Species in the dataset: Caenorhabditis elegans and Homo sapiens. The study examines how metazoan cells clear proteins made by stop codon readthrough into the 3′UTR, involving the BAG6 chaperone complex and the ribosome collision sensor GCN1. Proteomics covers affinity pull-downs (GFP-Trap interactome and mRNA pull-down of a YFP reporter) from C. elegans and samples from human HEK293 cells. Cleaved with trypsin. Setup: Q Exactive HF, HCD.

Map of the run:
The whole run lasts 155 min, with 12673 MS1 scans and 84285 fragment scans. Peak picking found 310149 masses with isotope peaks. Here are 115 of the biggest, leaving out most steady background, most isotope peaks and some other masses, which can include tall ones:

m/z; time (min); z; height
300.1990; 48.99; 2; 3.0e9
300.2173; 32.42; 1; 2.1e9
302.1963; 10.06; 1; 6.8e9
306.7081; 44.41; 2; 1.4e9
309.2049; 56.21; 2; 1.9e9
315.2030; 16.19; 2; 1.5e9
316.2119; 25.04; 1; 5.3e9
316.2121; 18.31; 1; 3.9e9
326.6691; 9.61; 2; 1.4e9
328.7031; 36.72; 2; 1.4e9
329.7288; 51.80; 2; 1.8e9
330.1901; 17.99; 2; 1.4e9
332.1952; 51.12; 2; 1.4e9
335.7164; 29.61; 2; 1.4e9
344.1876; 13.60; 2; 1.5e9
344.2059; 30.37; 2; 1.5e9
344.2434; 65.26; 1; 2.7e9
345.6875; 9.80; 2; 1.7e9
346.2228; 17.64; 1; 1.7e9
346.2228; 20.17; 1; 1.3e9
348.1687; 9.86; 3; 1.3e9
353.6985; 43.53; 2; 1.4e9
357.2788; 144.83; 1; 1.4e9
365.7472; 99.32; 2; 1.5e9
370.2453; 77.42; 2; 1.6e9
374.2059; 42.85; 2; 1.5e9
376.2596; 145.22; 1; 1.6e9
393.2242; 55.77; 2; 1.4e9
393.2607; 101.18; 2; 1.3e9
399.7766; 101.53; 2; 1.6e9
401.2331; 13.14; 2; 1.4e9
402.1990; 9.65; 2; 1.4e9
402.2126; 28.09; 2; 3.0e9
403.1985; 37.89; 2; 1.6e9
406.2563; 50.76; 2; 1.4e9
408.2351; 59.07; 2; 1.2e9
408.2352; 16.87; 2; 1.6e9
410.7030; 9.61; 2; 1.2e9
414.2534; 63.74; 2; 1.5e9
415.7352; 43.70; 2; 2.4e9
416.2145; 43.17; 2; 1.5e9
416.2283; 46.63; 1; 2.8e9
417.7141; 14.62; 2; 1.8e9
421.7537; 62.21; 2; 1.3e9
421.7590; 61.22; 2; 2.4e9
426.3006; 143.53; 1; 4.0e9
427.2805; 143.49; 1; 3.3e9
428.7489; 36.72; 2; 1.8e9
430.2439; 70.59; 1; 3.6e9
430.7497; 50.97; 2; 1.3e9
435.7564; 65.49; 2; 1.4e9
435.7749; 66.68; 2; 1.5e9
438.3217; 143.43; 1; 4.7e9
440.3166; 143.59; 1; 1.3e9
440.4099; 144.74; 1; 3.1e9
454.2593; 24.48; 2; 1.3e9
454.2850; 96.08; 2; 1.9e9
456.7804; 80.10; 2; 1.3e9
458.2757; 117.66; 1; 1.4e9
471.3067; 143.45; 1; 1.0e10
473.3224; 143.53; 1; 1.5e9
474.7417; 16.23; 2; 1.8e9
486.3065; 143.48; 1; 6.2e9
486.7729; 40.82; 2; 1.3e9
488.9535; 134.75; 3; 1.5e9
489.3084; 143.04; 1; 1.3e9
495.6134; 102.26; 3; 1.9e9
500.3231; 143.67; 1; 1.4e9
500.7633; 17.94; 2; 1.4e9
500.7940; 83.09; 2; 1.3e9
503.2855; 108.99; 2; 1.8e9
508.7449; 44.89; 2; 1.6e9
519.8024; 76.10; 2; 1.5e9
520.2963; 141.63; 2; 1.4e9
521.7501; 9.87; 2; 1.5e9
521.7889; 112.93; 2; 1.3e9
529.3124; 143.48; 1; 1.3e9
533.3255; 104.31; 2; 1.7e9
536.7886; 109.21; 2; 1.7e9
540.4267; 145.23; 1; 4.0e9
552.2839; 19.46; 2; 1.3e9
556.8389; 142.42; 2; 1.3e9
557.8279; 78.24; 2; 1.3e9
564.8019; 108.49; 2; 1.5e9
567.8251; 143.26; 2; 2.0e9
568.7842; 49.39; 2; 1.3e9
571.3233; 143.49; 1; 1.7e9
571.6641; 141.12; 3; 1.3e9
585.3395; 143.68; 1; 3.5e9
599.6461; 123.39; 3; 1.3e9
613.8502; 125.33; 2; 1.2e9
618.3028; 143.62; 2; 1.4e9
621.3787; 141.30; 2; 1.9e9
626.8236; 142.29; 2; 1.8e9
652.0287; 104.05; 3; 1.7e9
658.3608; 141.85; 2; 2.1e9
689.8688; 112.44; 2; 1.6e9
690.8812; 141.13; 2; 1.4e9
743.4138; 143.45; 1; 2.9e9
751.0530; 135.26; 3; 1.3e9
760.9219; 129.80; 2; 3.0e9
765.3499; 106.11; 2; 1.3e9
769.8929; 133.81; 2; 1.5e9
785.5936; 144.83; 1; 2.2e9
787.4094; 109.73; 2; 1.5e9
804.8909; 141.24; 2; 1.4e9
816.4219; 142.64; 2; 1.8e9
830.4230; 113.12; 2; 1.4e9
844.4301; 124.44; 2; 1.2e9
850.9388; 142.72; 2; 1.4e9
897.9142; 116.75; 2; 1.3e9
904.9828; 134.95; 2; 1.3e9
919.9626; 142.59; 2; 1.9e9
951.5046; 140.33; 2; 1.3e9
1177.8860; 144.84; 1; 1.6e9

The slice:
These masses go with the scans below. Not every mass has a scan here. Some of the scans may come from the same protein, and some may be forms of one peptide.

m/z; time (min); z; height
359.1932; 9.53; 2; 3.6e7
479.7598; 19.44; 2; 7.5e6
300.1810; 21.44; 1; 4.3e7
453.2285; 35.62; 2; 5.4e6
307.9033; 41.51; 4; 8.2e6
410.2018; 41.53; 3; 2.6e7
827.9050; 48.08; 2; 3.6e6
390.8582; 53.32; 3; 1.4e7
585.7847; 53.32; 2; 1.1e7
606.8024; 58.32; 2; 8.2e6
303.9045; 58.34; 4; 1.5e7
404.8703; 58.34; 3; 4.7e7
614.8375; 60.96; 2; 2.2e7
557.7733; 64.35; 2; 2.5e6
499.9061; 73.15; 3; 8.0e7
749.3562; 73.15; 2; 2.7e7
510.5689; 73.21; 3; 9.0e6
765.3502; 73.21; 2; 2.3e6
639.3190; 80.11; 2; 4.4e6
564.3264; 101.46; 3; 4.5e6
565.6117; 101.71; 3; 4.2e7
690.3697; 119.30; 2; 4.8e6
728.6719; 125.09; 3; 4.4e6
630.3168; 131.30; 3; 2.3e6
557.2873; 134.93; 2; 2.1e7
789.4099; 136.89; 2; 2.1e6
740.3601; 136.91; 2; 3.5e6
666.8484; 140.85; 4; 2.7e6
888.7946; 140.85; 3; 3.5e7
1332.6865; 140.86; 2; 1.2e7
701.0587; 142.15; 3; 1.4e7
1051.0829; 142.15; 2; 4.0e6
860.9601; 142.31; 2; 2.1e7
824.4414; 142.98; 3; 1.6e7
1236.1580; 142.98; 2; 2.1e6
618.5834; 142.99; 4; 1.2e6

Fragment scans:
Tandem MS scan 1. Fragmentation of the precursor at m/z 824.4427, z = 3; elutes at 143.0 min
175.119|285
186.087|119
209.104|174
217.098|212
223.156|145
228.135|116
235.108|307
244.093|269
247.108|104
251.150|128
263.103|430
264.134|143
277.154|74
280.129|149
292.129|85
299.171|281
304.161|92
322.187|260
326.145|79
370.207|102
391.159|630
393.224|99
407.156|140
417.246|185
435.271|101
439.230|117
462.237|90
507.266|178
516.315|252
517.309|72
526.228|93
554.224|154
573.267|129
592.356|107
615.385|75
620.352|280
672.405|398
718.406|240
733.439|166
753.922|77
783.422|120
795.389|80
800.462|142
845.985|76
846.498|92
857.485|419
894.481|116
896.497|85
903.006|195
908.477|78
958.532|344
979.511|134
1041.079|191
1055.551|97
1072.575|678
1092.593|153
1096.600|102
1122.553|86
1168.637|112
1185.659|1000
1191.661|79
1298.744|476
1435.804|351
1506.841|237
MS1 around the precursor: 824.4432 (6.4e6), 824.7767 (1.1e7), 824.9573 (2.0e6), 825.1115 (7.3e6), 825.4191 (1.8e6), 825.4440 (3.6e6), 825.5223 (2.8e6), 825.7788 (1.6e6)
Best candidate: FDQYLNALAHILNTGQGVVLER
Confidence: confident
From: NADH dehydrogenase [ubiquinone] 1 alpha subcomplex subunit 10, mitochondrial (nuo-4, Q21233)
Fragment annotation: 175.119: y1, 186.087: NA internal, 209.104: AH internal, 223.156: HI-28 internal, 228.135: LN internal, 235.108: a2, 244.093: DQ internal, 251.150: HI internal, 263.103: b2, 264.134: QY-28 internal, 277.154: YL internal, 292.129: QY internal, 299.171: LNA internal, 304.161: y2, 322.187: LAH internal, 370.207: NALA internal, 391.159: b3, 393.224: ALAH internal, 407.156: DQY internal, 417.246: y3, 435.271: LAHI internal, 462.237: YLNA internal, 516.315: y4, 526.228: a4, 554.224: b4, 615.385: y5, 672.405: y6, 718.406: y13^2, 753.922: y14^2, 800.462: y7, 845.985: y16^2, 857.485: y8, 903.006: y17^2, 958.532: y9, 1041.079: y19^2, 1055.551: y10-17, 1072.575: y10, 1096.600: y20-17^2, 1168.637: y11-17, 1185.659: y11, 1298.744: y12, 1435.804: y13, 1506.841: y14
Another precursor seems to contribute: GTGGALVLAIYDEIQK (2+), giving 795.389: y6, 908.477: y7, 979.511: y8, 1092.593: y9, 1191.661: y10

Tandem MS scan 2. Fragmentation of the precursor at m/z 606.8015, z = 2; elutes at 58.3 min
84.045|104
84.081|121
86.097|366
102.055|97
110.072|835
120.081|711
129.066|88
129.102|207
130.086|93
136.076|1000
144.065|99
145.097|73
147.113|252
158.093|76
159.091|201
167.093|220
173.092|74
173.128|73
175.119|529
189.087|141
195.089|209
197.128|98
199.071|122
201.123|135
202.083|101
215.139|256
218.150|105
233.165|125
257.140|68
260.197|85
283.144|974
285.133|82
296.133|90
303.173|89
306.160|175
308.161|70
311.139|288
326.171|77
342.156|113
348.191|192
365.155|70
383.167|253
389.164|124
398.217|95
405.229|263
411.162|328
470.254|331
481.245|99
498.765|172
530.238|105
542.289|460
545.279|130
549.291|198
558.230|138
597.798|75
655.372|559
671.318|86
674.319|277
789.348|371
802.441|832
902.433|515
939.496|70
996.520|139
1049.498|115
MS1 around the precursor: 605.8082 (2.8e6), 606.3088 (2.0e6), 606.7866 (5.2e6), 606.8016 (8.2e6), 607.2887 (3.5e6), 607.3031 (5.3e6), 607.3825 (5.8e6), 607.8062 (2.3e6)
Best candidate: DTGHFLHVMR
Confidence: confident
From: NADH dehydrogenase [ubiquinone] 1 alpha subcomplex subunit 10, mitochondrial (nuo-4, Q21233)
Fragment annotation: 86.097: imm(L/I), 110.072: imm(H), 120.081: imm(F), 158.093: y1-17, 167.093: GH-28 internal, 175.119: y1, 189.087: a2, 195.089: GH internal, 199.071: b2-18, 257.140: HF-28 internal, 285.133: HF internal, 296.133: TGH internal, 306.160: y2, 342.156: GHF internal, 383.167: a4, 398.217: HFL internal, 405.229: y3, 411.162: b4, 470.254: y7^2, 498.765: y8^2, 530.238: a5, 542.289: y4, 549.291: y9^2, 558.230: b5, 597.798: p-18^2, 655.372: y5, 671.318: b6, 802.441: y6, 939.496: y7, 996.520: y8

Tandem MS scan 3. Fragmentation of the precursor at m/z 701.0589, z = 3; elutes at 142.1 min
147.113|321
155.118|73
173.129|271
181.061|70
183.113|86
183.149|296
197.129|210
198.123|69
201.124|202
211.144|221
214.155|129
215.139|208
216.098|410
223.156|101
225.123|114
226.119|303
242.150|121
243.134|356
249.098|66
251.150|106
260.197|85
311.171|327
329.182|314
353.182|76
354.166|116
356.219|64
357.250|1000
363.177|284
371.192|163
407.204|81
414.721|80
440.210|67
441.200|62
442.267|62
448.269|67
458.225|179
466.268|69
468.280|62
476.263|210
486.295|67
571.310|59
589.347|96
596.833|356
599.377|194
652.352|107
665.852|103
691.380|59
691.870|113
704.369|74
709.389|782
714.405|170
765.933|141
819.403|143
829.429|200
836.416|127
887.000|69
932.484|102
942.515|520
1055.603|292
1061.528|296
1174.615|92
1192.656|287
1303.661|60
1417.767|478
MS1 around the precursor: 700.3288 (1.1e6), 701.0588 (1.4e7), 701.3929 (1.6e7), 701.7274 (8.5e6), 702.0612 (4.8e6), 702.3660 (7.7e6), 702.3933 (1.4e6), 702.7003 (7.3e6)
Best candidate: LSQLEIPQHILDDLEPIK
Confidence: confident
From: Probable methylenetetrahydrofolate reductase (NADPH) (mthf-1, Q17693)
Fragment annotation: 147.113: y1, 173.129: a2, 183.113: b2-18, 183.149: IP-28 internal, 198.123: PQ-28 internal, 201.124: b2, 211.144: IP internal, 214.155: QL-28 internal, 215.139: LE-28 internal, 216.098: SQ internal, 223.156: HI-28 internal, 225.123: LE-18 internal, 226.119: PQ internal, 242.150: QL internal, 243.134: LE internal, 251.150: HI internal, 260.197: y2, 311.171: b3-18, 329.182: b3, 353.182: QLE-18 internal, 356.219: LEI internal, 357.250: y3, 363.177: PQH internal, 371.192: QLE internal, 442.267: b4, 458.225: SQLE internal, 468.280: y4-18, 476.263: IPQH internal, 486.295: y4, 571.310: b5, 589.347: PQHIL internal, 596.833: y10^2, 599.377: y5, 652.352: y11-17^2, 704.369: PQHILD internal, 709.389: y12^2, 714.405: y6, 765.933: y13^2, 829.429: y7, 887.000: y15^2, 942.515: y8, 1055.603: y9, 1192.656: y10, 1417.767: y12

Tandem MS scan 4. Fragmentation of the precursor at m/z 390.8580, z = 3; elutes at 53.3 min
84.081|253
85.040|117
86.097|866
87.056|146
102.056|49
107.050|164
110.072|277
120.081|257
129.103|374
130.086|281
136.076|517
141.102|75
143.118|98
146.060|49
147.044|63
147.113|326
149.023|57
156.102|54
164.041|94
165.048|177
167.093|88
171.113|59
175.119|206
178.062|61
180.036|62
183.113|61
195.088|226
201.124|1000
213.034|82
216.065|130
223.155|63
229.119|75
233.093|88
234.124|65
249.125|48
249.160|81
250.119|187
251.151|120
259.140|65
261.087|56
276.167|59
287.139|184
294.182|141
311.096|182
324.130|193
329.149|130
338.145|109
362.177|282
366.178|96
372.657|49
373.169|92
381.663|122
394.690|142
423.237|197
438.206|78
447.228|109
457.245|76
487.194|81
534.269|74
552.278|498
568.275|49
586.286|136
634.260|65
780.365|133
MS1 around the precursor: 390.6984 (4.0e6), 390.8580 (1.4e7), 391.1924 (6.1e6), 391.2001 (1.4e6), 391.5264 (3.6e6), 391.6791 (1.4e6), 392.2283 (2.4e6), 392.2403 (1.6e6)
Best candidate: NYIGHEYFK
Confidence: confident
From: NADH dehydrogenase [ubiquinone] 1 alpha subcomplex subunit 10, mitochondrial (nuo-4, Q21233)
Fragment annotation: 84.081: imm(K-17), 86.097: imm(L/I), 87.056: a1, 102.056: imm(E), 110.072: imm(H), 120.081: imm(F), 129.103: y1-18, 130.086: y1-17, 136.076: imm(Y), 147.113: y1, 250.119: a2, 261.087: b2-17, 294.182: y2, 324.130: GHE internal, 362.177: y5^2, 447.228: y7^2, 457.245: y3, 487.194: GHEY internal, 568.275: y4-18, 586.286: y4, 780.365: y6

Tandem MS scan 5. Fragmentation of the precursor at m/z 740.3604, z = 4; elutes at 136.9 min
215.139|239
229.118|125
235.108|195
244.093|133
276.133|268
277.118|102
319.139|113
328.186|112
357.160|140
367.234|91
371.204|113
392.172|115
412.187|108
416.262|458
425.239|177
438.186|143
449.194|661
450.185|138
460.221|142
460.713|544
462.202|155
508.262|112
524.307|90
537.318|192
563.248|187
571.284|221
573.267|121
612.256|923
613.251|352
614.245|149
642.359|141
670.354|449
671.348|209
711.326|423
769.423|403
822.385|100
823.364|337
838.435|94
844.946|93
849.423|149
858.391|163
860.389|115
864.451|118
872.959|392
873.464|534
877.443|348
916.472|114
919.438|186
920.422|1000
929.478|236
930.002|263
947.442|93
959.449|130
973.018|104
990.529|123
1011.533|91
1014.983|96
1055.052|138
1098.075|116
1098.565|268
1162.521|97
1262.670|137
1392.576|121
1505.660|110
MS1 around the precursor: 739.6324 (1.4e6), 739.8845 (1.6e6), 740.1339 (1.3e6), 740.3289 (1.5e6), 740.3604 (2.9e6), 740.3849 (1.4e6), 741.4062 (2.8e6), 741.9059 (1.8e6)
Best candidate: RDPTTVVC[+57.0215]PVIDVIDDNTFEYHHSK selected as M+1
Confidence: probable
From: Polypeptide N-acetylgalactosaminyltransferase 5 (gly-5, Q95ZJ1)
Fragment annotation: 371.204: y3, 392.172: y6-17^2, 508.262: y4, 571.284: b5, 642.359: a6, 670.354: b6, 769.423: b7, 860.389: y14^2, 947.442: y7, 1014.983: y17^2, 1162.521: y9, 1392.576: y11, 1505.660: y12

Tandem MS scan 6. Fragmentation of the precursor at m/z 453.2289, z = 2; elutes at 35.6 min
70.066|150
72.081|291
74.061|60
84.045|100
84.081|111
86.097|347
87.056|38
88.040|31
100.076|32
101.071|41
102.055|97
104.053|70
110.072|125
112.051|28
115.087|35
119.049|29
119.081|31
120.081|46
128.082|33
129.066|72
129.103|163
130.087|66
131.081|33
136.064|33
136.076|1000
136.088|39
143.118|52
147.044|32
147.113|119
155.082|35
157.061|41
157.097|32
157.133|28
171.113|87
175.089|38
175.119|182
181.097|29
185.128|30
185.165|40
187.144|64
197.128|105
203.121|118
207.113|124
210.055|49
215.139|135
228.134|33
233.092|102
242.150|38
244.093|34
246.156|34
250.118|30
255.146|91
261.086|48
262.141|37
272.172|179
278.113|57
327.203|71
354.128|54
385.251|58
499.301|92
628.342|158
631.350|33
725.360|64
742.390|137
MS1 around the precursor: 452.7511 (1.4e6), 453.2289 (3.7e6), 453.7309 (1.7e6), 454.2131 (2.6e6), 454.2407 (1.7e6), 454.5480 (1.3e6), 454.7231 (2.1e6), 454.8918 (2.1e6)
Best candidate: YNENLPR
Confidence: confident
From: Polypeptide N-acetylgalactosaminyltransferase 5 (gly-5, Q95ZJ1)
Fragment annotation: 70.066: imm(P), 84.045: imm(E-18), 86.097: imm(L/I), 87.056: imm(N), 102.055: imm(E), 136.076: imm(Y), 175.119: y1, 228.134: NL internal, 244.093: NE internal, 250.118: a2, 255.146: y2-17, 261.086: b2-17, 272.172: y2, 278.113: b2, 385.251: y3, 499.301: y4, 628.342: y5, 725.360: y6-17, 742.390: y6

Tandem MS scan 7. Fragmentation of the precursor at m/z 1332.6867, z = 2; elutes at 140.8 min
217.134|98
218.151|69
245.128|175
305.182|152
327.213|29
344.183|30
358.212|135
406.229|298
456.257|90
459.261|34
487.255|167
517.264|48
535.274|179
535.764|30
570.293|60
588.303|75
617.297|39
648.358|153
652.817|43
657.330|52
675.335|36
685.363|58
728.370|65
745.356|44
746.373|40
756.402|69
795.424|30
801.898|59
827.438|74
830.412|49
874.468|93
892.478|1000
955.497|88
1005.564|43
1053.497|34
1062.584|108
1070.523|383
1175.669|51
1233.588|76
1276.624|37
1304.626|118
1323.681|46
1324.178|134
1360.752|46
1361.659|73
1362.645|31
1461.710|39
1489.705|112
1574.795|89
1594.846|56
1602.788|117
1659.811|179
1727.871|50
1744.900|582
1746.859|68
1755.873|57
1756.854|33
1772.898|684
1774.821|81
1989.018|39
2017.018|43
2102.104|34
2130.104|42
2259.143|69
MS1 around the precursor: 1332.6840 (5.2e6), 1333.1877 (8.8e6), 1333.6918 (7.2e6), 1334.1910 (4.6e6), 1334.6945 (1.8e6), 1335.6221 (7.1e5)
Best candidate: RAVETQAAQDYAGQLGIPFLETSAK
Confidence: confident
From: RAB family (rab-1, Q9UAQ6)
Fragment annotation: 217.134: PF-28 internal, 218.151: y2, 245.128: PF internal, 305.182: y3, 327.213: b3, 344.183: LET internal, 358.212: IPF internal, 406.229: y4, 456.257: b4, 487.255: PFLE internal, 517.264: y5-18, 535.274: y5, 588.303: PFLET internal, 648.358: y6, 652.817: b12^2, 675.335: PFLETS internal, 685.363: b6, 745.356: b14^2, 756.402: b7, 795.424: y7, 801.898: b15^2, 827.438: b8, 830.412: b16^2, 874.468: y8-18, 892.478: y8, 955.497: b9, 1005.564: y9, 1053.497: b10-17, 1062.584: y10, 1070.523: b10, 1175.669: y11, 1233.588: b11, 1276.624: a12, 1304.626: b12, 1323.681: p-18^2, 1324.178: p-17^2, 1360.752: y13, 1361.659: b13, 1461.710: a14, 1489.705: b14, 1574.795: a15, 1594.846: y15, 1602.788: b15, 1659.811: b16, 1744.900: a17, 1755.873: b17-17, 1772.898: b17, 1989.018: a19, 2017.018: b19, 2102.104: a20, 2130.104: b20, 2259.143: b21

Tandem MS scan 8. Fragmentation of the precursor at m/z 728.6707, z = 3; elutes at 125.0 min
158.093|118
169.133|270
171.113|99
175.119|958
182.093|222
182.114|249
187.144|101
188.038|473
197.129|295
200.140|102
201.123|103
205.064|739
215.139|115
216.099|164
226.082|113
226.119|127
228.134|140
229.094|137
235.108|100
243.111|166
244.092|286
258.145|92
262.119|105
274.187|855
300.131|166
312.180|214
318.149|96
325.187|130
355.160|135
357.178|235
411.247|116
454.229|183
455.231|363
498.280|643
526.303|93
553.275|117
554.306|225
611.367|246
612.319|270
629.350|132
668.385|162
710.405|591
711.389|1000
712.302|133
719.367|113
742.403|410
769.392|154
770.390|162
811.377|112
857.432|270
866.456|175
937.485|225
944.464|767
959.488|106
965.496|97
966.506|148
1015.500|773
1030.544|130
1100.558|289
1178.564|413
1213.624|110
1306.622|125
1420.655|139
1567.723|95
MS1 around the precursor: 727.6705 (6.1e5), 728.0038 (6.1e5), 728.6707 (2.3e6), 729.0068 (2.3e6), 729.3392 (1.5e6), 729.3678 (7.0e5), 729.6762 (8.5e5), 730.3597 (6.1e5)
Best candidate: GM[+15.9949]LNNAFNQYASDMISVHR
Confidence: confident
From: Polypeptide N-acetylgalactosaminyltransferase 5 (gly-5, Q95ZJ1)
Fragment annotation: 158.093: y1-17, 175.119: y1, 205.064: b2, 300.131: NNA internal, 312.180: y2, 318.149: b3, 411.247: y3, 498.280: y4, 553.275: b6-64, 611.367: y5, 742.403: y6, 811.377: y14-17^2, 857.432: y7, 944.464: y8, 1015.500: y9, 1178.564: y10, 1306.622: y11, 1420.655: y12, 1567.723: y13

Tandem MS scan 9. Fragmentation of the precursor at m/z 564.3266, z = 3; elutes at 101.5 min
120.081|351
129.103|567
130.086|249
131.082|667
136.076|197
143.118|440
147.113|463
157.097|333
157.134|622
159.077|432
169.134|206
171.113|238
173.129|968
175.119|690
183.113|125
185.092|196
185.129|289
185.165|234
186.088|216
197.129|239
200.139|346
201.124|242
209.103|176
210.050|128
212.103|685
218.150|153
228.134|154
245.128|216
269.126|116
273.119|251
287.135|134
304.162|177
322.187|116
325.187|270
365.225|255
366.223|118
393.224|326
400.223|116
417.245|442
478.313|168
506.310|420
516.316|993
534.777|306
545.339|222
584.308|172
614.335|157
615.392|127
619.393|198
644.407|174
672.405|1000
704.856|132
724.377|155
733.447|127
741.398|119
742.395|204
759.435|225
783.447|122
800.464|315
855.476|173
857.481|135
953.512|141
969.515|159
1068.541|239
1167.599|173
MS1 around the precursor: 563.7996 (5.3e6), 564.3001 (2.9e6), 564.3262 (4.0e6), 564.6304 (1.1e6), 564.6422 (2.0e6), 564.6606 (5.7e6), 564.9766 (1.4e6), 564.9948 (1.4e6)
Against scan 1, this peptide measures about 780.35 Da lighter. The peaks in common include scan 1's y1, y2, y3, y4, y6, y7 and y8.
Best candidate: ALAHILNTGQGVVLER
Confidence: confident
From: NADH dehydrogenase [ubiquinone] 1 alpha subcomplex subunit 10, mitochondrial (nuo-4, Q21233)
Fragment annotation: 157.134: a2, 175.119: y1, 185.129: b2, 273.119: NTG internal, 287.135: y2-17, 304.162: y2, 322.187: LAH internal, 393.224: b4, 400.223: y3-17, 417.245: y3, 478.313: a5, 506.310: b5, 516.316: y4, 619.393: b6, 672.405: y6, 800.464: y7, 857.481: y8

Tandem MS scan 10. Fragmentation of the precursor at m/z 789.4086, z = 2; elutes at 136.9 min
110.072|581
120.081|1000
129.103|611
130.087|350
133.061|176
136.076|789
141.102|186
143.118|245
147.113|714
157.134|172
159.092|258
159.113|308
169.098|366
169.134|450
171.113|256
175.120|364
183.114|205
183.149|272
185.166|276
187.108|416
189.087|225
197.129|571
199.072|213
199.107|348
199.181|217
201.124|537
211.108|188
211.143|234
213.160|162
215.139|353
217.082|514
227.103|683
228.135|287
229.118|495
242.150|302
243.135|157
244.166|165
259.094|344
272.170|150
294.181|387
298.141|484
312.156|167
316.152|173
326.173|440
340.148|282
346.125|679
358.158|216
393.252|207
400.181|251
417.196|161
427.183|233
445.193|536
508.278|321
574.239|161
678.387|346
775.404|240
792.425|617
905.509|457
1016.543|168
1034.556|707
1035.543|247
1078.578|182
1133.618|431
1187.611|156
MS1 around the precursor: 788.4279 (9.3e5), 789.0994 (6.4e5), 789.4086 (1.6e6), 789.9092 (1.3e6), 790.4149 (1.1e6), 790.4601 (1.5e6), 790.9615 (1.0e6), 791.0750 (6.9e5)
Best candidate: VSEEVEINGLDVFK
Confidence: confident
From: Putative ammonium transporter 1 (amt-1, P54145)
Fragment annotation: 120.081: imm(F), 129.103: y1-18, 130.087: y1-17, 147.113: y1, 159.113: a2, 169.098: b2-18, 187.108: b2, 294.181: y2, 298.141: b3-18, 316.152: b3, 346.125: SEE internal, 393.252: y3, 400.181: NGLD internal, 417.196: a4, 427.183: b4-18, 445.193: b4, 508.278: y4, 678.387: y6, 775.404: y7-17, 792.425: y7, 905.509: y8, 1016.543: y9-18, 1034.556: y9, 1133.618: y10

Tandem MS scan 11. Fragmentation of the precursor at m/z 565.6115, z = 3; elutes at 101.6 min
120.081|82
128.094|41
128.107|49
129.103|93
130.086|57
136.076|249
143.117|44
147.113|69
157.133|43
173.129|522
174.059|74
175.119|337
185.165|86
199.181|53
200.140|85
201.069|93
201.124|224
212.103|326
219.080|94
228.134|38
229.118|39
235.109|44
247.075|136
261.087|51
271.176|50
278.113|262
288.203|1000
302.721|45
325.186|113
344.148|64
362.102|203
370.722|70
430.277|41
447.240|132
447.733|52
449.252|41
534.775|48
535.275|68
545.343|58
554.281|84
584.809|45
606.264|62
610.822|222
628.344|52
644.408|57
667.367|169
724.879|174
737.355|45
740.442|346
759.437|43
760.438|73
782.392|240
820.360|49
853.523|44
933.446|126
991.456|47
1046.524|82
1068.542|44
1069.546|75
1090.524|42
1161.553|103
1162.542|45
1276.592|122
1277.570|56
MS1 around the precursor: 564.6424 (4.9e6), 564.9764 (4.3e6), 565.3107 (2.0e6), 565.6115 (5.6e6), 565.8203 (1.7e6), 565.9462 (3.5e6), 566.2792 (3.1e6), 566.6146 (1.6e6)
Best candidate: MDDILVDRYGNDLR
Confidence: confident
From: NADH dehydrogenase [ubiquinone] 1 alpha subcomplex subunit 10, mitochondrial (nuo-4, Q21233)
Fragment annotation: 136.076: imm(Y), 175.119: y1, 201.124: DI-28 internal, 219.080: a2, 229.118: DI internal, 247.075: b2, 271.176: y2-17, 288.203: y2, 344.148: DDI internal, 362.102: b3, 554.281: y9^2, 610.822: y10^2, 667.367: y11^2, 724.879: y12^2, 737.355: y6, 782.392: y13^2, 991.456: y8-17, 1090.524: y9-17

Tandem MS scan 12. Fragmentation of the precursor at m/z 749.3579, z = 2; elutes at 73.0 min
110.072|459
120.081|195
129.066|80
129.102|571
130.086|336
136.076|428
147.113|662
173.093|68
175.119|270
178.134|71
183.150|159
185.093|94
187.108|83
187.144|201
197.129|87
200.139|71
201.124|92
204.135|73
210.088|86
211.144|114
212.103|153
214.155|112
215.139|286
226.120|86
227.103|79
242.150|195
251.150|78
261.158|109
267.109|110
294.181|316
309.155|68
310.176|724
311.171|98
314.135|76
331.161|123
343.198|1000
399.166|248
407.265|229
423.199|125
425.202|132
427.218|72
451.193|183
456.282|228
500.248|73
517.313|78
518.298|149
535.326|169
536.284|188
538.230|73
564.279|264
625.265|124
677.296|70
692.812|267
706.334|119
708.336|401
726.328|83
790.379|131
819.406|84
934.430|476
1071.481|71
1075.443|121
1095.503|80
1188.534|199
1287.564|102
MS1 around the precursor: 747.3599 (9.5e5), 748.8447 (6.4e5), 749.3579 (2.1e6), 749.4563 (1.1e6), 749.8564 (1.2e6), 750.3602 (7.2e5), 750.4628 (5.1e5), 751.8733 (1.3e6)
Best candidate: LPSEHPEPWDYK
Confidence: confident
From: NADH dehydrogenase [ubiquinone] 1 alpha subcomplex subunit 10, mitochondrial (nuo-4, Q21233)
Fragment annotation: 110.072: imm(H), 129.102: y1-18, 130.086: y1-17, 136.076: imm(Y), 147.113: y1, 183.150: a2, 185.093: PS internal, 211.144: b2, 227.103: PE internal, 267.109: EH internal, 310.176: y2, 314.135: PSE internal, 399.166: PWD internal, 425.202: y3, 427.218: b4, 451.193: PSEH internal, 536.284: a5, 564.279: b5, 625.265: PEPWD internal, 692.812: y11^2, 708.336: y5, 790.379: b7, 934.430: y7, 1071.481: y8, 1188.534: b10, 1287.564: y10

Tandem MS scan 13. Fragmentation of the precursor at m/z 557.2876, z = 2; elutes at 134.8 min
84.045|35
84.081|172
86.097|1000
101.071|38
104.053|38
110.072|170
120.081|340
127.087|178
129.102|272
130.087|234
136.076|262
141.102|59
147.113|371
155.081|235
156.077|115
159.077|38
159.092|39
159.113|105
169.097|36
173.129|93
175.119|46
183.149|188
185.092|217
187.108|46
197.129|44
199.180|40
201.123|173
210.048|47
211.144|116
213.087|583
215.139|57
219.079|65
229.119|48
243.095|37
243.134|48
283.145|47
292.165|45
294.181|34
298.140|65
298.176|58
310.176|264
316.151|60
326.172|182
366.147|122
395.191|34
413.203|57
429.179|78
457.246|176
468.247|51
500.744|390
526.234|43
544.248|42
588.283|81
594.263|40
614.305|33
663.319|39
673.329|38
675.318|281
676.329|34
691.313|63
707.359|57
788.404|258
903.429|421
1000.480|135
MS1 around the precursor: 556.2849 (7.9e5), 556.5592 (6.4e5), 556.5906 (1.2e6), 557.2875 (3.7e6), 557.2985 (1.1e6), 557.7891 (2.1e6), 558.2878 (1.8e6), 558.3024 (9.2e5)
Best candidate: LPDISMFYK
Confidence: confident
From: NADH dehydrogenase [ubiquinone] 1 alpha subcomplex subunit 10, mitochondrial (nuo-4, Q21233)
Fragment annotation: 84.081: imm(K-17), 86.097: imm(L/I), 104.053: imm(M), 120.081: imm(F), 129.102: y1-18, 130.087: y1-17, 136.076: imm(Y), 147.113: y1, 173.129: IS-28 internal, 183.149: a2, 185.092: PD-28 internal, 201.123: IS internal, 211.144: b2, 213.087: PD internal, 219.079: SM internal, 229.119: DI internal, 292.165: y2-18, 298.140: DIS-18 internal, 298.176: a3, 310.176: y2, 316.151: DIS internal, 326.172: b3, 366.147: SMF internal, 413.203: PDIS internal, 457.246: y3, 500.744: y8^2, 544.248: PDISM internal, 588.283: y4, 675.318: y5, 691.313: PDISMF internal, 788.404: y6, 903.429: y7, 1000.480: y8

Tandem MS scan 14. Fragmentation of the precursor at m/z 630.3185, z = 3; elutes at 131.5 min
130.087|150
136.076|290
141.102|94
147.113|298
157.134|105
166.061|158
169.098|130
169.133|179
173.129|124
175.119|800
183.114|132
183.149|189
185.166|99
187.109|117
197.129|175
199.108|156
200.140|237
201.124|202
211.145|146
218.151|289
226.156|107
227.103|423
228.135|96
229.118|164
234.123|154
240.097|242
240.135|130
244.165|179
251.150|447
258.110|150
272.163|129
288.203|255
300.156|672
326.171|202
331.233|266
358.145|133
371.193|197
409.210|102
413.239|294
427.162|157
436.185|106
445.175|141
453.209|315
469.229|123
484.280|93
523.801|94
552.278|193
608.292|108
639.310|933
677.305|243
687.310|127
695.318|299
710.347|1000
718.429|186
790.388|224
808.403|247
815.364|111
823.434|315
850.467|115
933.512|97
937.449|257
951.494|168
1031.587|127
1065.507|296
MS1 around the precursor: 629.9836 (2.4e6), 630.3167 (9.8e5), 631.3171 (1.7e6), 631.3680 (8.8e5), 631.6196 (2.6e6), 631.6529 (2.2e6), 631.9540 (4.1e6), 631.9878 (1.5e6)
Best candidate: IHPEMSIEQLASVYDR selected as M+1
Confidence: confident
From: Putative ammonium transporter 1 (amt-1, P54145)
Fragment annotation: 136.076: imm(Y), 169.098: SV-18 internal, 173.129: SI-28 internal, 175.119: y1, 183.114: SI-18 internal, 187.109: SV internal, 199.108: PE-28 internal, 201.124: SI internal, 227.103: PE internal, 240.097: EQ-18 internal, 251.150: b2, 258.110: EQ internal, 272.163: LAS internal, 358.145: PEM internal, 371.193: IEQ internal, 436.185: y3-17, 445.175: PEMS internal, 453.209: y3, 469.229: b8^2, 484.280: IEQL internal, 552.278: y4, 608.292: b5, 639.310: y5, 677.305: b6-18, 695.318: b6, 710.347: y6, 790.388: b7-18, 808.403: b7, 823.434: y7, 937.449: b8, 951.494: y8, 1065.507: b9

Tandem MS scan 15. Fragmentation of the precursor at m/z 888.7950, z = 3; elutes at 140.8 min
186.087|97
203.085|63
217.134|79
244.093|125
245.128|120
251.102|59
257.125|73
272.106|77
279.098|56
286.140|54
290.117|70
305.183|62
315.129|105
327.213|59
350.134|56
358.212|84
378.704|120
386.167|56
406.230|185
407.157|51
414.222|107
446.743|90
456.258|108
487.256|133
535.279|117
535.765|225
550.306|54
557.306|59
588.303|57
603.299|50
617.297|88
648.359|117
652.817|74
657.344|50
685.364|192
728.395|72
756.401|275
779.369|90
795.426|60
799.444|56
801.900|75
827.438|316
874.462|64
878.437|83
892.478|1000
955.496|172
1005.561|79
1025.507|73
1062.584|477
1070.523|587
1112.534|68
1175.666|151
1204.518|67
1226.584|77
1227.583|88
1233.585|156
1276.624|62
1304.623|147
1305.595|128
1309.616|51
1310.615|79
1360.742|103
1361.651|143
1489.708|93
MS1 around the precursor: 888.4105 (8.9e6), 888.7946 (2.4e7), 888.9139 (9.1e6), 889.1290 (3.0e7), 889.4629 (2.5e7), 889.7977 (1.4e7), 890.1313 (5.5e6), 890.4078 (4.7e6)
Same neutral mass as scan 7, in a different charge state and at about the same time. Shared peaks include that scan's y4, y6, y7, y8, y9, y10, y11 and y13.
Best candidate: RAVETQAAQDYAGQLGIPFLETSAK
Confidence: confident
From: RAB family (rab-1, Q9UAQ6)
Fragment annotation: 186.087: GQ internal, 217.134: PF-28 internal, 244.093: QD internal, 245.128: PF internal, 251.102: DY-28 internal, 257.125: AGQ internal, 279.098: DY internal, 305.183: y3, 315.129: AQD internal, 327.213: b3, 350.134: DYA internal, 358.212: IPF internal, 378.704: b7^2, 386.167: AAQD internal, 406.230: y4, 407.157: QDY internal, 414.222: b8^2, 446.743: y8^2, 456.258: b4, 487.256: PFLE internal, 535.765: b10^2, 557.306: b5, 588.303: PFLET internal, 617.297: b11^2, 648.359: y6, 652.817: b12^2, 685.364: b6, 756.401: b7, 795.426: y7, 799.444: a8, 801.900: b15^2, 827.438: b8, 874.462: y8-18, 878.437: b17-17^2, 892.478: y8, 955.496: b9, 1005.561: y9, 1062.584: y10, 1070.523: b10, 1175.666: y11, 1233.585: b11, 1276.624: a12, 1304.623: b12, 1360.742: y13, 1361.651: b13, 1489.708: b14

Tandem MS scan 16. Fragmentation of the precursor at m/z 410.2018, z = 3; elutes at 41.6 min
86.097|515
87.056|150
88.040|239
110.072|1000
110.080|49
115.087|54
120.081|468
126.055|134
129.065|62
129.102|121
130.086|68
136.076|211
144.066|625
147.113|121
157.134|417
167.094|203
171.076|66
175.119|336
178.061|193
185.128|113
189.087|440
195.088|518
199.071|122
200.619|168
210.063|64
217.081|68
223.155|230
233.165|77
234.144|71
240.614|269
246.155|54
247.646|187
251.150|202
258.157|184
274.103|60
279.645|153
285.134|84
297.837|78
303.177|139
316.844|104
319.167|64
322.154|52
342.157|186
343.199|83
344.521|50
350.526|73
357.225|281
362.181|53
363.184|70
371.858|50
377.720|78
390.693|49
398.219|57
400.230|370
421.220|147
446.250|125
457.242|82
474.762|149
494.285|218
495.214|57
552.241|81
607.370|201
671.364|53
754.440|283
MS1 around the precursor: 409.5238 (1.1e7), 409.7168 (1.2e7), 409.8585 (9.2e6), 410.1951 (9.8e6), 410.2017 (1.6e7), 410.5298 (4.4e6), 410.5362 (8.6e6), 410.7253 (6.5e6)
Compared with scan 2, the neutral mass is about 16.00 Da heavier. Shared peaks include scan 2's y1. Moved by the same mass: that scan's y2 to 322.154, y3 to 421.220, y5 to 671.364.
Best candidate: DTGHFLHVM[+15.9949]R
Confidence: confident
From: NADH dehydrogenase [ubiquinone] 1 alpha subcomplex subunit 10, mitochondrial (nuo-4, Q21233)
Fragment annotation: 86.097: imm(L/I), 88.040: a1, 110.072: imm(H), 120.081: imm(F), 175.119: y1, 189.087: a2, 199.071: b2-18, 217.081: b2, 247.646: y4-64^2, 258.157: y2-64, 274.103: b3, 279.645: y4^2, 319.167: y7^3, 322.154: y2, 342.157: GHF internal, 357.225: y3-64, 371.858: y9^3, 398.219: HFL internal, 421.220: y3, 494.285: y4-64, 607.370: y5-64, 671.364: y5

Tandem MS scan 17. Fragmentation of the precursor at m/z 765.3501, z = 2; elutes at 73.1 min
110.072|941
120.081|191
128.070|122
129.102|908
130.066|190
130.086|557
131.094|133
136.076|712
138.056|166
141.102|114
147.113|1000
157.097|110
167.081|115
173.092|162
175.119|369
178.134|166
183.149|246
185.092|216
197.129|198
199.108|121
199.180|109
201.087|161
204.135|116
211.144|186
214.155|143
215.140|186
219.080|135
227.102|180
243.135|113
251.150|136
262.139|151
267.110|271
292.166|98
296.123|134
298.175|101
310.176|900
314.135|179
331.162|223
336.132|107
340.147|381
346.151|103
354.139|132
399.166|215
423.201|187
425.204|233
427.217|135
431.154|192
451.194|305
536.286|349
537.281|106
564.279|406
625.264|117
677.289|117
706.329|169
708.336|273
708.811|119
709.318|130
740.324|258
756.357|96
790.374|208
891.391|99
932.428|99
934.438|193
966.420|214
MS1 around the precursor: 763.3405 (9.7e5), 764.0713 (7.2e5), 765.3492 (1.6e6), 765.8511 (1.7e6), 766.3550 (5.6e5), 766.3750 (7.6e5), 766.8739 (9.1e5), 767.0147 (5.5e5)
Relative to scan 12, the neutral mass is about 31.98 Da heavier. Shared peaks include scan 12's b2, b4, b5, b7, y1, y2 and y3. Moved by the same mass, divided by the ion's charge: scan 12's y5 to 740.324, y7 to 966.420, y11^2 to 708.811.
Best candidate: LPSEHPEPW[+31.9898]DYK
Confidence: probable
From: NADH dehydrogenase [ubiquinone] 1 alpha subcomplex subunit 10, mitochondrial (nuo-4, Q21233)
Fragment annotation: 110.072: imm(H), 129.102: y1-18, 130.086: y1-17, 136.076: imm(Y), 147.113: y1, 157.097: PS-28 internal, 167.081: PS-18 internal, 183.149: a2, 185.092: PS internal, 199.108: PE-28 internal, 211.144: b2, 227.102: PE internal, 267.110: EH internal, 292.166: y2-18, 296.123: PSE-18 internal, 298.175: b3, 310.176: y2, 314.135: PSE internal, 336.132: SEH-18 internal, 354.139: SEH internal, 425.204: y3, 427.217: b4, 431.154: PW[+31.9898]D internal, 451.194: PSEH internal, 536.286: a5, 564.279: b5, 625.264: y4-18, 677.289: PSEHPE internal, 708.811: y11^2, 709.318: y11^2+i, 740.324: y5, 790.374: b7, 966.420: y7

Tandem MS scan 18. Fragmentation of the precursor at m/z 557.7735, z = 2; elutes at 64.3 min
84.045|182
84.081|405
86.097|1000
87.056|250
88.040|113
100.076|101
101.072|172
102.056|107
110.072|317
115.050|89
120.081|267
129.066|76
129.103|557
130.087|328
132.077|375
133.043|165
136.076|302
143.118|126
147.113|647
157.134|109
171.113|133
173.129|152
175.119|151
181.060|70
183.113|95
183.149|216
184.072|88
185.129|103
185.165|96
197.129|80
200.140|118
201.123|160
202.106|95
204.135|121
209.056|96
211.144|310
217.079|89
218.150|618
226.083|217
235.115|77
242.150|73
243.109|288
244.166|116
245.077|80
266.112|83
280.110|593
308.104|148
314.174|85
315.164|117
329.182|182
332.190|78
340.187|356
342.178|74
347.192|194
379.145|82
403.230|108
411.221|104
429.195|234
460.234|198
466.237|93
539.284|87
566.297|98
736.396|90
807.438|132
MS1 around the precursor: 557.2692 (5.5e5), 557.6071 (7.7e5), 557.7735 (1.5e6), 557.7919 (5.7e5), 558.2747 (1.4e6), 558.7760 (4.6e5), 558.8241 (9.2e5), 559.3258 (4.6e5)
Best candidate: C[+57.0215]FAGIYAQGK
Confidence: confident
From: ET module (gfi-1, Q94246)
Fragment annotation: 84.045: imm(Q-17), 84.081: imm(K-17), 86.097: imm(L/I), 101.072: imm(Q), 120.081: imm(F), 129.103: y1-18, 130.087: y1-17, 133.043: a1, 136.076: imm(Y), 147.113: y1, 204.135: y2, 242.150: AGI internal, 280.110: a2, 308.104: b2, 315.164: y3-17, 332.190: y3, 340.187: y6^2, 379.145: b3, 403.230: y4, 566.297: y5, 736.396: y7, 807.438: y8

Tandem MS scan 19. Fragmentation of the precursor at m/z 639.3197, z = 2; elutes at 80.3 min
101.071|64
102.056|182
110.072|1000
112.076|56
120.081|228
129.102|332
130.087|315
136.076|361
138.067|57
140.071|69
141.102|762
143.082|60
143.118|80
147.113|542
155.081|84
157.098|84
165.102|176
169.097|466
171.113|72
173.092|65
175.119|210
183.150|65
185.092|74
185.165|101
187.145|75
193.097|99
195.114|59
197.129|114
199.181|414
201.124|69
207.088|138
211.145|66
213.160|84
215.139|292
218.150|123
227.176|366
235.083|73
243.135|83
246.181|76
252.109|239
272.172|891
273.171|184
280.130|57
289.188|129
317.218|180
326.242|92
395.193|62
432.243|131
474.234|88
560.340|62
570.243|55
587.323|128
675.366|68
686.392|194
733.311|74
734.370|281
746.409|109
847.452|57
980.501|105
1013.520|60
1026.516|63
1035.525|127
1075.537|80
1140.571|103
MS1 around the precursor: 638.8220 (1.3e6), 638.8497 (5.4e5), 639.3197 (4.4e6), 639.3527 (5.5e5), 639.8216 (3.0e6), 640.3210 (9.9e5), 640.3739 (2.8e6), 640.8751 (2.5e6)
Best candidate: HNGFNYIDGLK
Confidence: confident
From: NADH dehydrogenase [ubiquinone] 1 alpha subcomplex subunit 10, mitochondrial (nuo-4, Q21233)
Fragment annotation: 110.072: imm(H), 120.081: imm(F), 129.102: y1-18, 130.087: y1-17, 136.076: imm(Y), 147.113: y1, 235.083: b2-17, 252.109: b2, 273.171: y5^2, 317.218: y3, 432.243: y4, 570.243: b5, 733.311: b6, 1026.516: y9, 1140.571: y10

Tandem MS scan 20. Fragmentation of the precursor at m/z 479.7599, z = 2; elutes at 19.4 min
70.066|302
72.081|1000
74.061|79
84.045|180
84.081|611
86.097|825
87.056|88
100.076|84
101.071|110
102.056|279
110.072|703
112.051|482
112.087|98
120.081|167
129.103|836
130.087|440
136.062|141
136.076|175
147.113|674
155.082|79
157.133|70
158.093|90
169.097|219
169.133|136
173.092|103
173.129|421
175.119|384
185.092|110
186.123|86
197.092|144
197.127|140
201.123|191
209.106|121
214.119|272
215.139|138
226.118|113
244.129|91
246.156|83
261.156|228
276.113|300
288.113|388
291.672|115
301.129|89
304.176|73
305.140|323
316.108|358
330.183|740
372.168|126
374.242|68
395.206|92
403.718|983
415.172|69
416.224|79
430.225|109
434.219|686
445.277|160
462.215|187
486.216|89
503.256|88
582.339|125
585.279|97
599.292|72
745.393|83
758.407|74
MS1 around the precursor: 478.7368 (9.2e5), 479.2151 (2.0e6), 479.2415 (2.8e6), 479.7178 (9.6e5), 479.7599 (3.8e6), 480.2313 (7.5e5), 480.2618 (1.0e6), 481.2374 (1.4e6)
Best candidate: VNYHAINK
Confidence: confident
From: Probable methylenetetrahydrofolate reductase (NADPH) (mthf-1, Q17693)
Fragment annotation: 72.081: imm(V), 84.081: imm(K-17), 86.097: imm(L/I), 87.056: imm(N), 110.072: imm(H), 129.103: y1-18, 130.087: y1-17, 136.076: imm(Y), 147.113: y1, 186.123: a2, 197.092: b2-17, 214.119: b2, 244.129: y2-17, 261.156: y2, 291.672: y5^2, 372.168: YHA internal, 374.242: y3, 415.172: NYH internal, 430.225: y7^2, 445.277: y4, 582.339: y5, 585.279: b5, 745.393: y6

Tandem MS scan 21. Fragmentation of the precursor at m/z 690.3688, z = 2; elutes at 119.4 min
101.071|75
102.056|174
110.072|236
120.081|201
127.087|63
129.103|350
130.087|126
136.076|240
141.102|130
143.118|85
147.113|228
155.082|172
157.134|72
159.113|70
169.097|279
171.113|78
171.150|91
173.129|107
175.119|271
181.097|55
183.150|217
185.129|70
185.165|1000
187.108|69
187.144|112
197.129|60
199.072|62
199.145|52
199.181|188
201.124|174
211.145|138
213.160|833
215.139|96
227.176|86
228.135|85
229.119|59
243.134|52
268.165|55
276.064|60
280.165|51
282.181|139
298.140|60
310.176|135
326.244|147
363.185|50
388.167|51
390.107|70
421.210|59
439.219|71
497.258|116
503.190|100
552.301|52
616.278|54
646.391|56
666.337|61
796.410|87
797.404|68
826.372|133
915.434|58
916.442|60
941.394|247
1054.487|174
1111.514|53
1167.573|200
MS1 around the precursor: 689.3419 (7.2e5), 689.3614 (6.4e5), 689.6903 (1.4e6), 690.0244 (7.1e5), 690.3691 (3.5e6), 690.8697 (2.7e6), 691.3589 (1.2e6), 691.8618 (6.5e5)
Best candidate: IVLLDC[+57.0215]NLEYK
Confidence: confident
From: T-complex protein 1 subunit gamma (cct-3, Q9N4J8)
Fragment annotation: 102.056: imm(E), 129.103: y1-18, 130.087: y1-17, 136.076: imm(Y), 147.113: y1, 185.165: a2, 199.181: LL-28 internal, 201.124: LD-28 internal, 213.160: b2, 215.139: LE-28 internal, 227.176: LL internal, 228.135: NL internal, 229.119: LD internal, 243.134: LE internal, 276.064: DC[+57.0215] internal, 310.176: y2, 326.244: b3, 388.167: C[+57.0215]NL internal, 390.107: DC[+57.0215]N internal, 421.210: y3-18, 439.219: y3, 503.190: LDC[+57.0215]N internal, 552.301: y4, 826.372: y6, 1054.487: y8, 1167.573: y9

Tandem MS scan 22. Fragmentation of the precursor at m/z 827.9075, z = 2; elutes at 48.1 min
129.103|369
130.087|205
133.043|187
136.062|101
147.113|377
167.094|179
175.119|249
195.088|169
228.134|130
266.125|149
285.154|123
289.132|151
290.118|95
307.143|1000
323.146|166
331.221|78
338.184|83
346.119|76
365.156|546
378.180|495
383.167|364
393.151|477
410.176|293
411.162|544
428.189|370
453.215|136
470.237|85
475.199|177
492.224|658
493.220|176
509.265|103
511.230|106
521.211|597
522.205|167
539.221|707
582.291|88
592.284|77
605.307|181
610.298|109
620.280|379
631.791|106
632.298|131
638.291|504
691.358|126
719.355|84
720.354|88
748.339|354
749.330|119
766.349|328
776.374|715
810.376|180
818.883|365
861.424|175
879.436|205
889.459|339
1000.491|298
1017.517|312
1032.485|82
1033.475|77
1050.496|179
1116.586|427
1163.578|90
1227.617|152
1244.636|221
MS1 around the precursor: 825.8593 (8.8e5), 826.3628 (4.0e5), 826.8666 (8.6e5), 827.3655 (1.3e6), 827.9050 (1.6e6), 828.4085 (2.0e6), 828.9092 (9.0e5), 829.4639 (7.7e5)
Best candidate: ESGHQVQIGNINAC[+57.0215]K
Confidence: confident
From: T-complex protein 1 subunit gamma (cct-3, Q9N4J8)
Fragment annotation: 129.103: y1-18, 130.087: y1-17, 133.043: imm(C(cam)), 147.113: y1, 167.094: GH-28 internal, 195.088: GH internal, 228.134: QV internal, 266.125: HQ internal, 285.154: IGN internal, 289.132: y2-18, 290.118: y2-17, 307.143: y2, 323.146: GHQ internal, 346.119: NAC[+57.0215] internal, 378.180: y3, 383.167: a4, 393.151: b4-18, 410.176: SGHQ internal, 411.162: b4, 475.199: y4-17, 492.224: y4, 509.265: y9^2, 511.230: a5, 521.211: b5-18, 539.221: b5, 582.291: b11^2, 605.307: y5, 610.298: a6, 620.280: b6-18, 638.291: b6, 691.358: y12^2, 719.355: y6, 748.339: b7-18, 749.330: b7-17, 766.349: b7, 776.374: y7, 861.424: b8-18, 879.436: b8, 889.459: y8, 1000.491: y9-17, 1017.517: y9, 1032.485: b10-18, 1033.475: b10-17, 1050.496: b10, 1116.586: y10, 1163.578: b11, 1227.617: y11-17, 1244.636: y11

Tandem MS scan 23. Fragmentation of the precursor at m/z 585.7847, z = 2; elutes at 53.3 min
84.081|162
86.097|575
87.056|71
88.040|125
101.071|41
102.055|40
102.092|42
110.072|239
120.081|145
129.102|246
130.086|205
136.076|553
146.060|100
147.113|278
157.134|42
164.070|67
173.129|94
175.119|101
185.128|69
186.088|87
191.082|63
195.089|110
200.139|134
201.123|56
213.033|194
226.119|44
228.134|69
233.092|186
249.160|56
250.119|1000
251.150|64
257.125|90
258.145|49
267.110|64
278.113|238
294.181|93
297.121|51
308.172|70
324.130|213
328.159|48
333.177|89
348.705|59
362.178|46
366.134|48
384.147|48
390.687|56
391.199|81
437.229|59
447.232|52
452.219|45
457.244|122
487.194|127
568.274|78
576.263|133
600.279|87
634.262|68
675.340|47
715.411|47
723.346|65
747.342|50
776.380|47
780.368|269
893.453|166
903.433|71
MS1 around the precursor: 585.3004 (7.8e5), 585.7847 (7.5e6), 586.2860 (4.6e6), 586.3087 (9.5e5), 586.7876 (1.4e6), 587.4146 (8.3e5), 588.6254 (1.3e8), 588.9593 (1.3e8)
Same neutral mass as scan 4, in a different charge state and at about the same time. Shared peaks include scan 4's y1, y2, y3, y5^2, y6 and y7^2.
Best candidate: NYIGHEYFK
Confidence: confident
From: NADH dehydrogenase [ubiquinone] 1 alpha subcomplex subunit 10, mitochondrial (nuo-4, Q21233)
Fragment annotation: 84.081: imm(K-17), 86.097: imm(L/I), 87.056: a1, 102.055: imm(E), 110.072: imm(H), 120.081: imm(F), 129.102: y1-18, 130.086: y1-17, 136.076: imm(Y), 147.113: y1, 195.089: GH internal, 250.119: a2, 267.110: HE internal, 278.113: b2, 294.181: y2, 308.172: IGH internal, 324.130: GHE internal, 362.178: y5^2, 390.687: y6^2, 391.199: b3, 447.232: y7^2, 457.244: y3, 487.194: GHEY internal, 568.274: y4-18, 723.346: y5, 780.368: y6, 893.453: y7

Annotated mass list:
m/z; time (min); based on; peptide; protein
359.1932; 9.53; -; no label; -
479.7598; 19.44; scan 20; VNYHAINK; mthf-1
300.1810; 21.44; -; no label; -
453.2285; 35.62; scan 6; YNENLPR; gly-5
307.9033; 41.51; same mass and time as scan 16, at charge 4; DTGHFLHVM[+15.9949]R; nuo-4
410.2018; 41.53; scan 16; DTGHFLHVM[+15.9949]R; nuo-4
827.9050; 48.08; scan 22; ESGHQVQIGNINAC[+57.0215]K; cct-3
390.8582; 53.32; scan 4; NYIGHEYFK; nuo-4
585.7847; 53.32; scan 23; NYIGHEYFK; nuo-4
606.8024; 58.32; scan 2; DTGHFLHVMR; nuo-4
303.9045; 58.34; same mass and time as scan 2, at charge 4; DTGHFLHVMR; nuo-4
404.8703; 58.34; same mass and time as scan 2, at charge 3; DTGHFLHVMR; nuo-4
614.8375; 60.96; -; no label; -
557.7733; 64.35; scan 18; C[+57.0215]FAGIYAQGK; gfi-1
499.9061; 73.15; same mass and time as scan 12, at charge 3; LPSEHPEPWDYK; nuo-4
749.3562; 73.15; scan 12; LPSEHPEPWDYK; nuo-4
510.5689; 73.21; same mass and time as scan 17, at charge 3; LPSEHPEPW[+31.9898]DYK; nuo-4
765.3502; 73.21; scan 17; LPSEHPEPW[+31.9898]DYK; nuo-4
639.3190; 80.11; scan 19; HNGFNYIDGLK; nuo-4
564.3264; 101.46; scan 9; ALAHILNTGQGVVLER; nuo-4
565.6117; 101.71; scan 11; MDDILVDRYGNDLR; nuo-4
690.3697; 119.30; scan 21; IVLLDC[+57.0215]NLEYK; cct-3
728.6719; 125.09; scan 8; GM[+15.9949]LNNAFNQYASDMISVHR; gly-5
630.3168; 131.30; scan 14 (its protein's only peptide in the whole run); IHPEMSIEQLASVYDR selected as M+1; amt-1 (rests on one peptide)
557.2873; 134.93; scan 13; LPDISMFYK; nuo-4
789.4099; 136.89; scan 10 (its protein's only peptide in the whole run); VSEEVEINGLDVFK; amt-1 (rests on one peptide)
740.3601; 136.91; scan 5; RDPTTVVC[+57.0215]PVIDVIDDNTFEYHHSK selected as M+1; gly-5
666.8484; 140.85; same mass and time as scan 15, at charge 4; RAVETQAAQDYAGQLGIPFLETSAK; rab-1
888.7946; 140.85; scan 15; RAVETQAAQDYAGQLGIPFLETSAK; rab-1
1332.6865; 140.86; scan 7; RAVETQAAQDYAGQLGIPFLETSAK; rab-1
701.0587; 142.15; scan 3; LSQLEIPQHILDDLEPIK; mthf-1
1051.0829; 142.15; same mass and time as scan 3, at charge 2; LSQLEIPQHILDDLEPIK; mthf-1
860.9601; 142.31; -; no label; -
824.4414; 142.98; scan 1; FDQYLNALAHILNTGQGVVLER; nuo-4
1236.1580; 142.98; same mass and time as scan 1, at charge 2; FDQYLNALAHILNTGQGVVLER; nuo-4
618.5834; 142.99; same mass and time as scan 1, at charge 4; FDQYLNALAHILNTGQGVVLER; nuo-4

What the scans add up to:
- Scans 1, 2, 4, 9, 11, 12, 13, 16, 17, 19 and 23: 8 peptides of NADH dehydrogenase [ubiquinone] 1 alpha subcomplex subunit 10, mitochondrial (nuo-4, Q21233). These scans cover residues 39-61, 106-119, 131-139, 158-179, 195-203 and 355-364 of its 436 residues.
- Scans 3 and 20: 2 peptides of Probable methylenetetrahydrofolate reductase (NADPH) (mthf-1, Q17693). These scans cover residues 284-301 and 553-560 of its 663 residues.
- Scans 5, 6 and 8: 3 peptides of Polypeptide N-acetylgalactosaminyltransferase 5 (gly-5, Q95ZJ1). These scans cover residues 137-155, 170-176 and 287-311 of its 626 residues.
- Scans 10 and 14: 2 peptides of Putative ammonium transporter 1 (amt-1, P54145). These scans cover residues 429-442 and 486-501 of its 534 residues.
- Scans 21 and 22: 2 peptides of T-complex protein 1 subunit gamma (cct-3, Q9N4J8). These scans cover residues 19-33 and 241-251 of its 543 residues.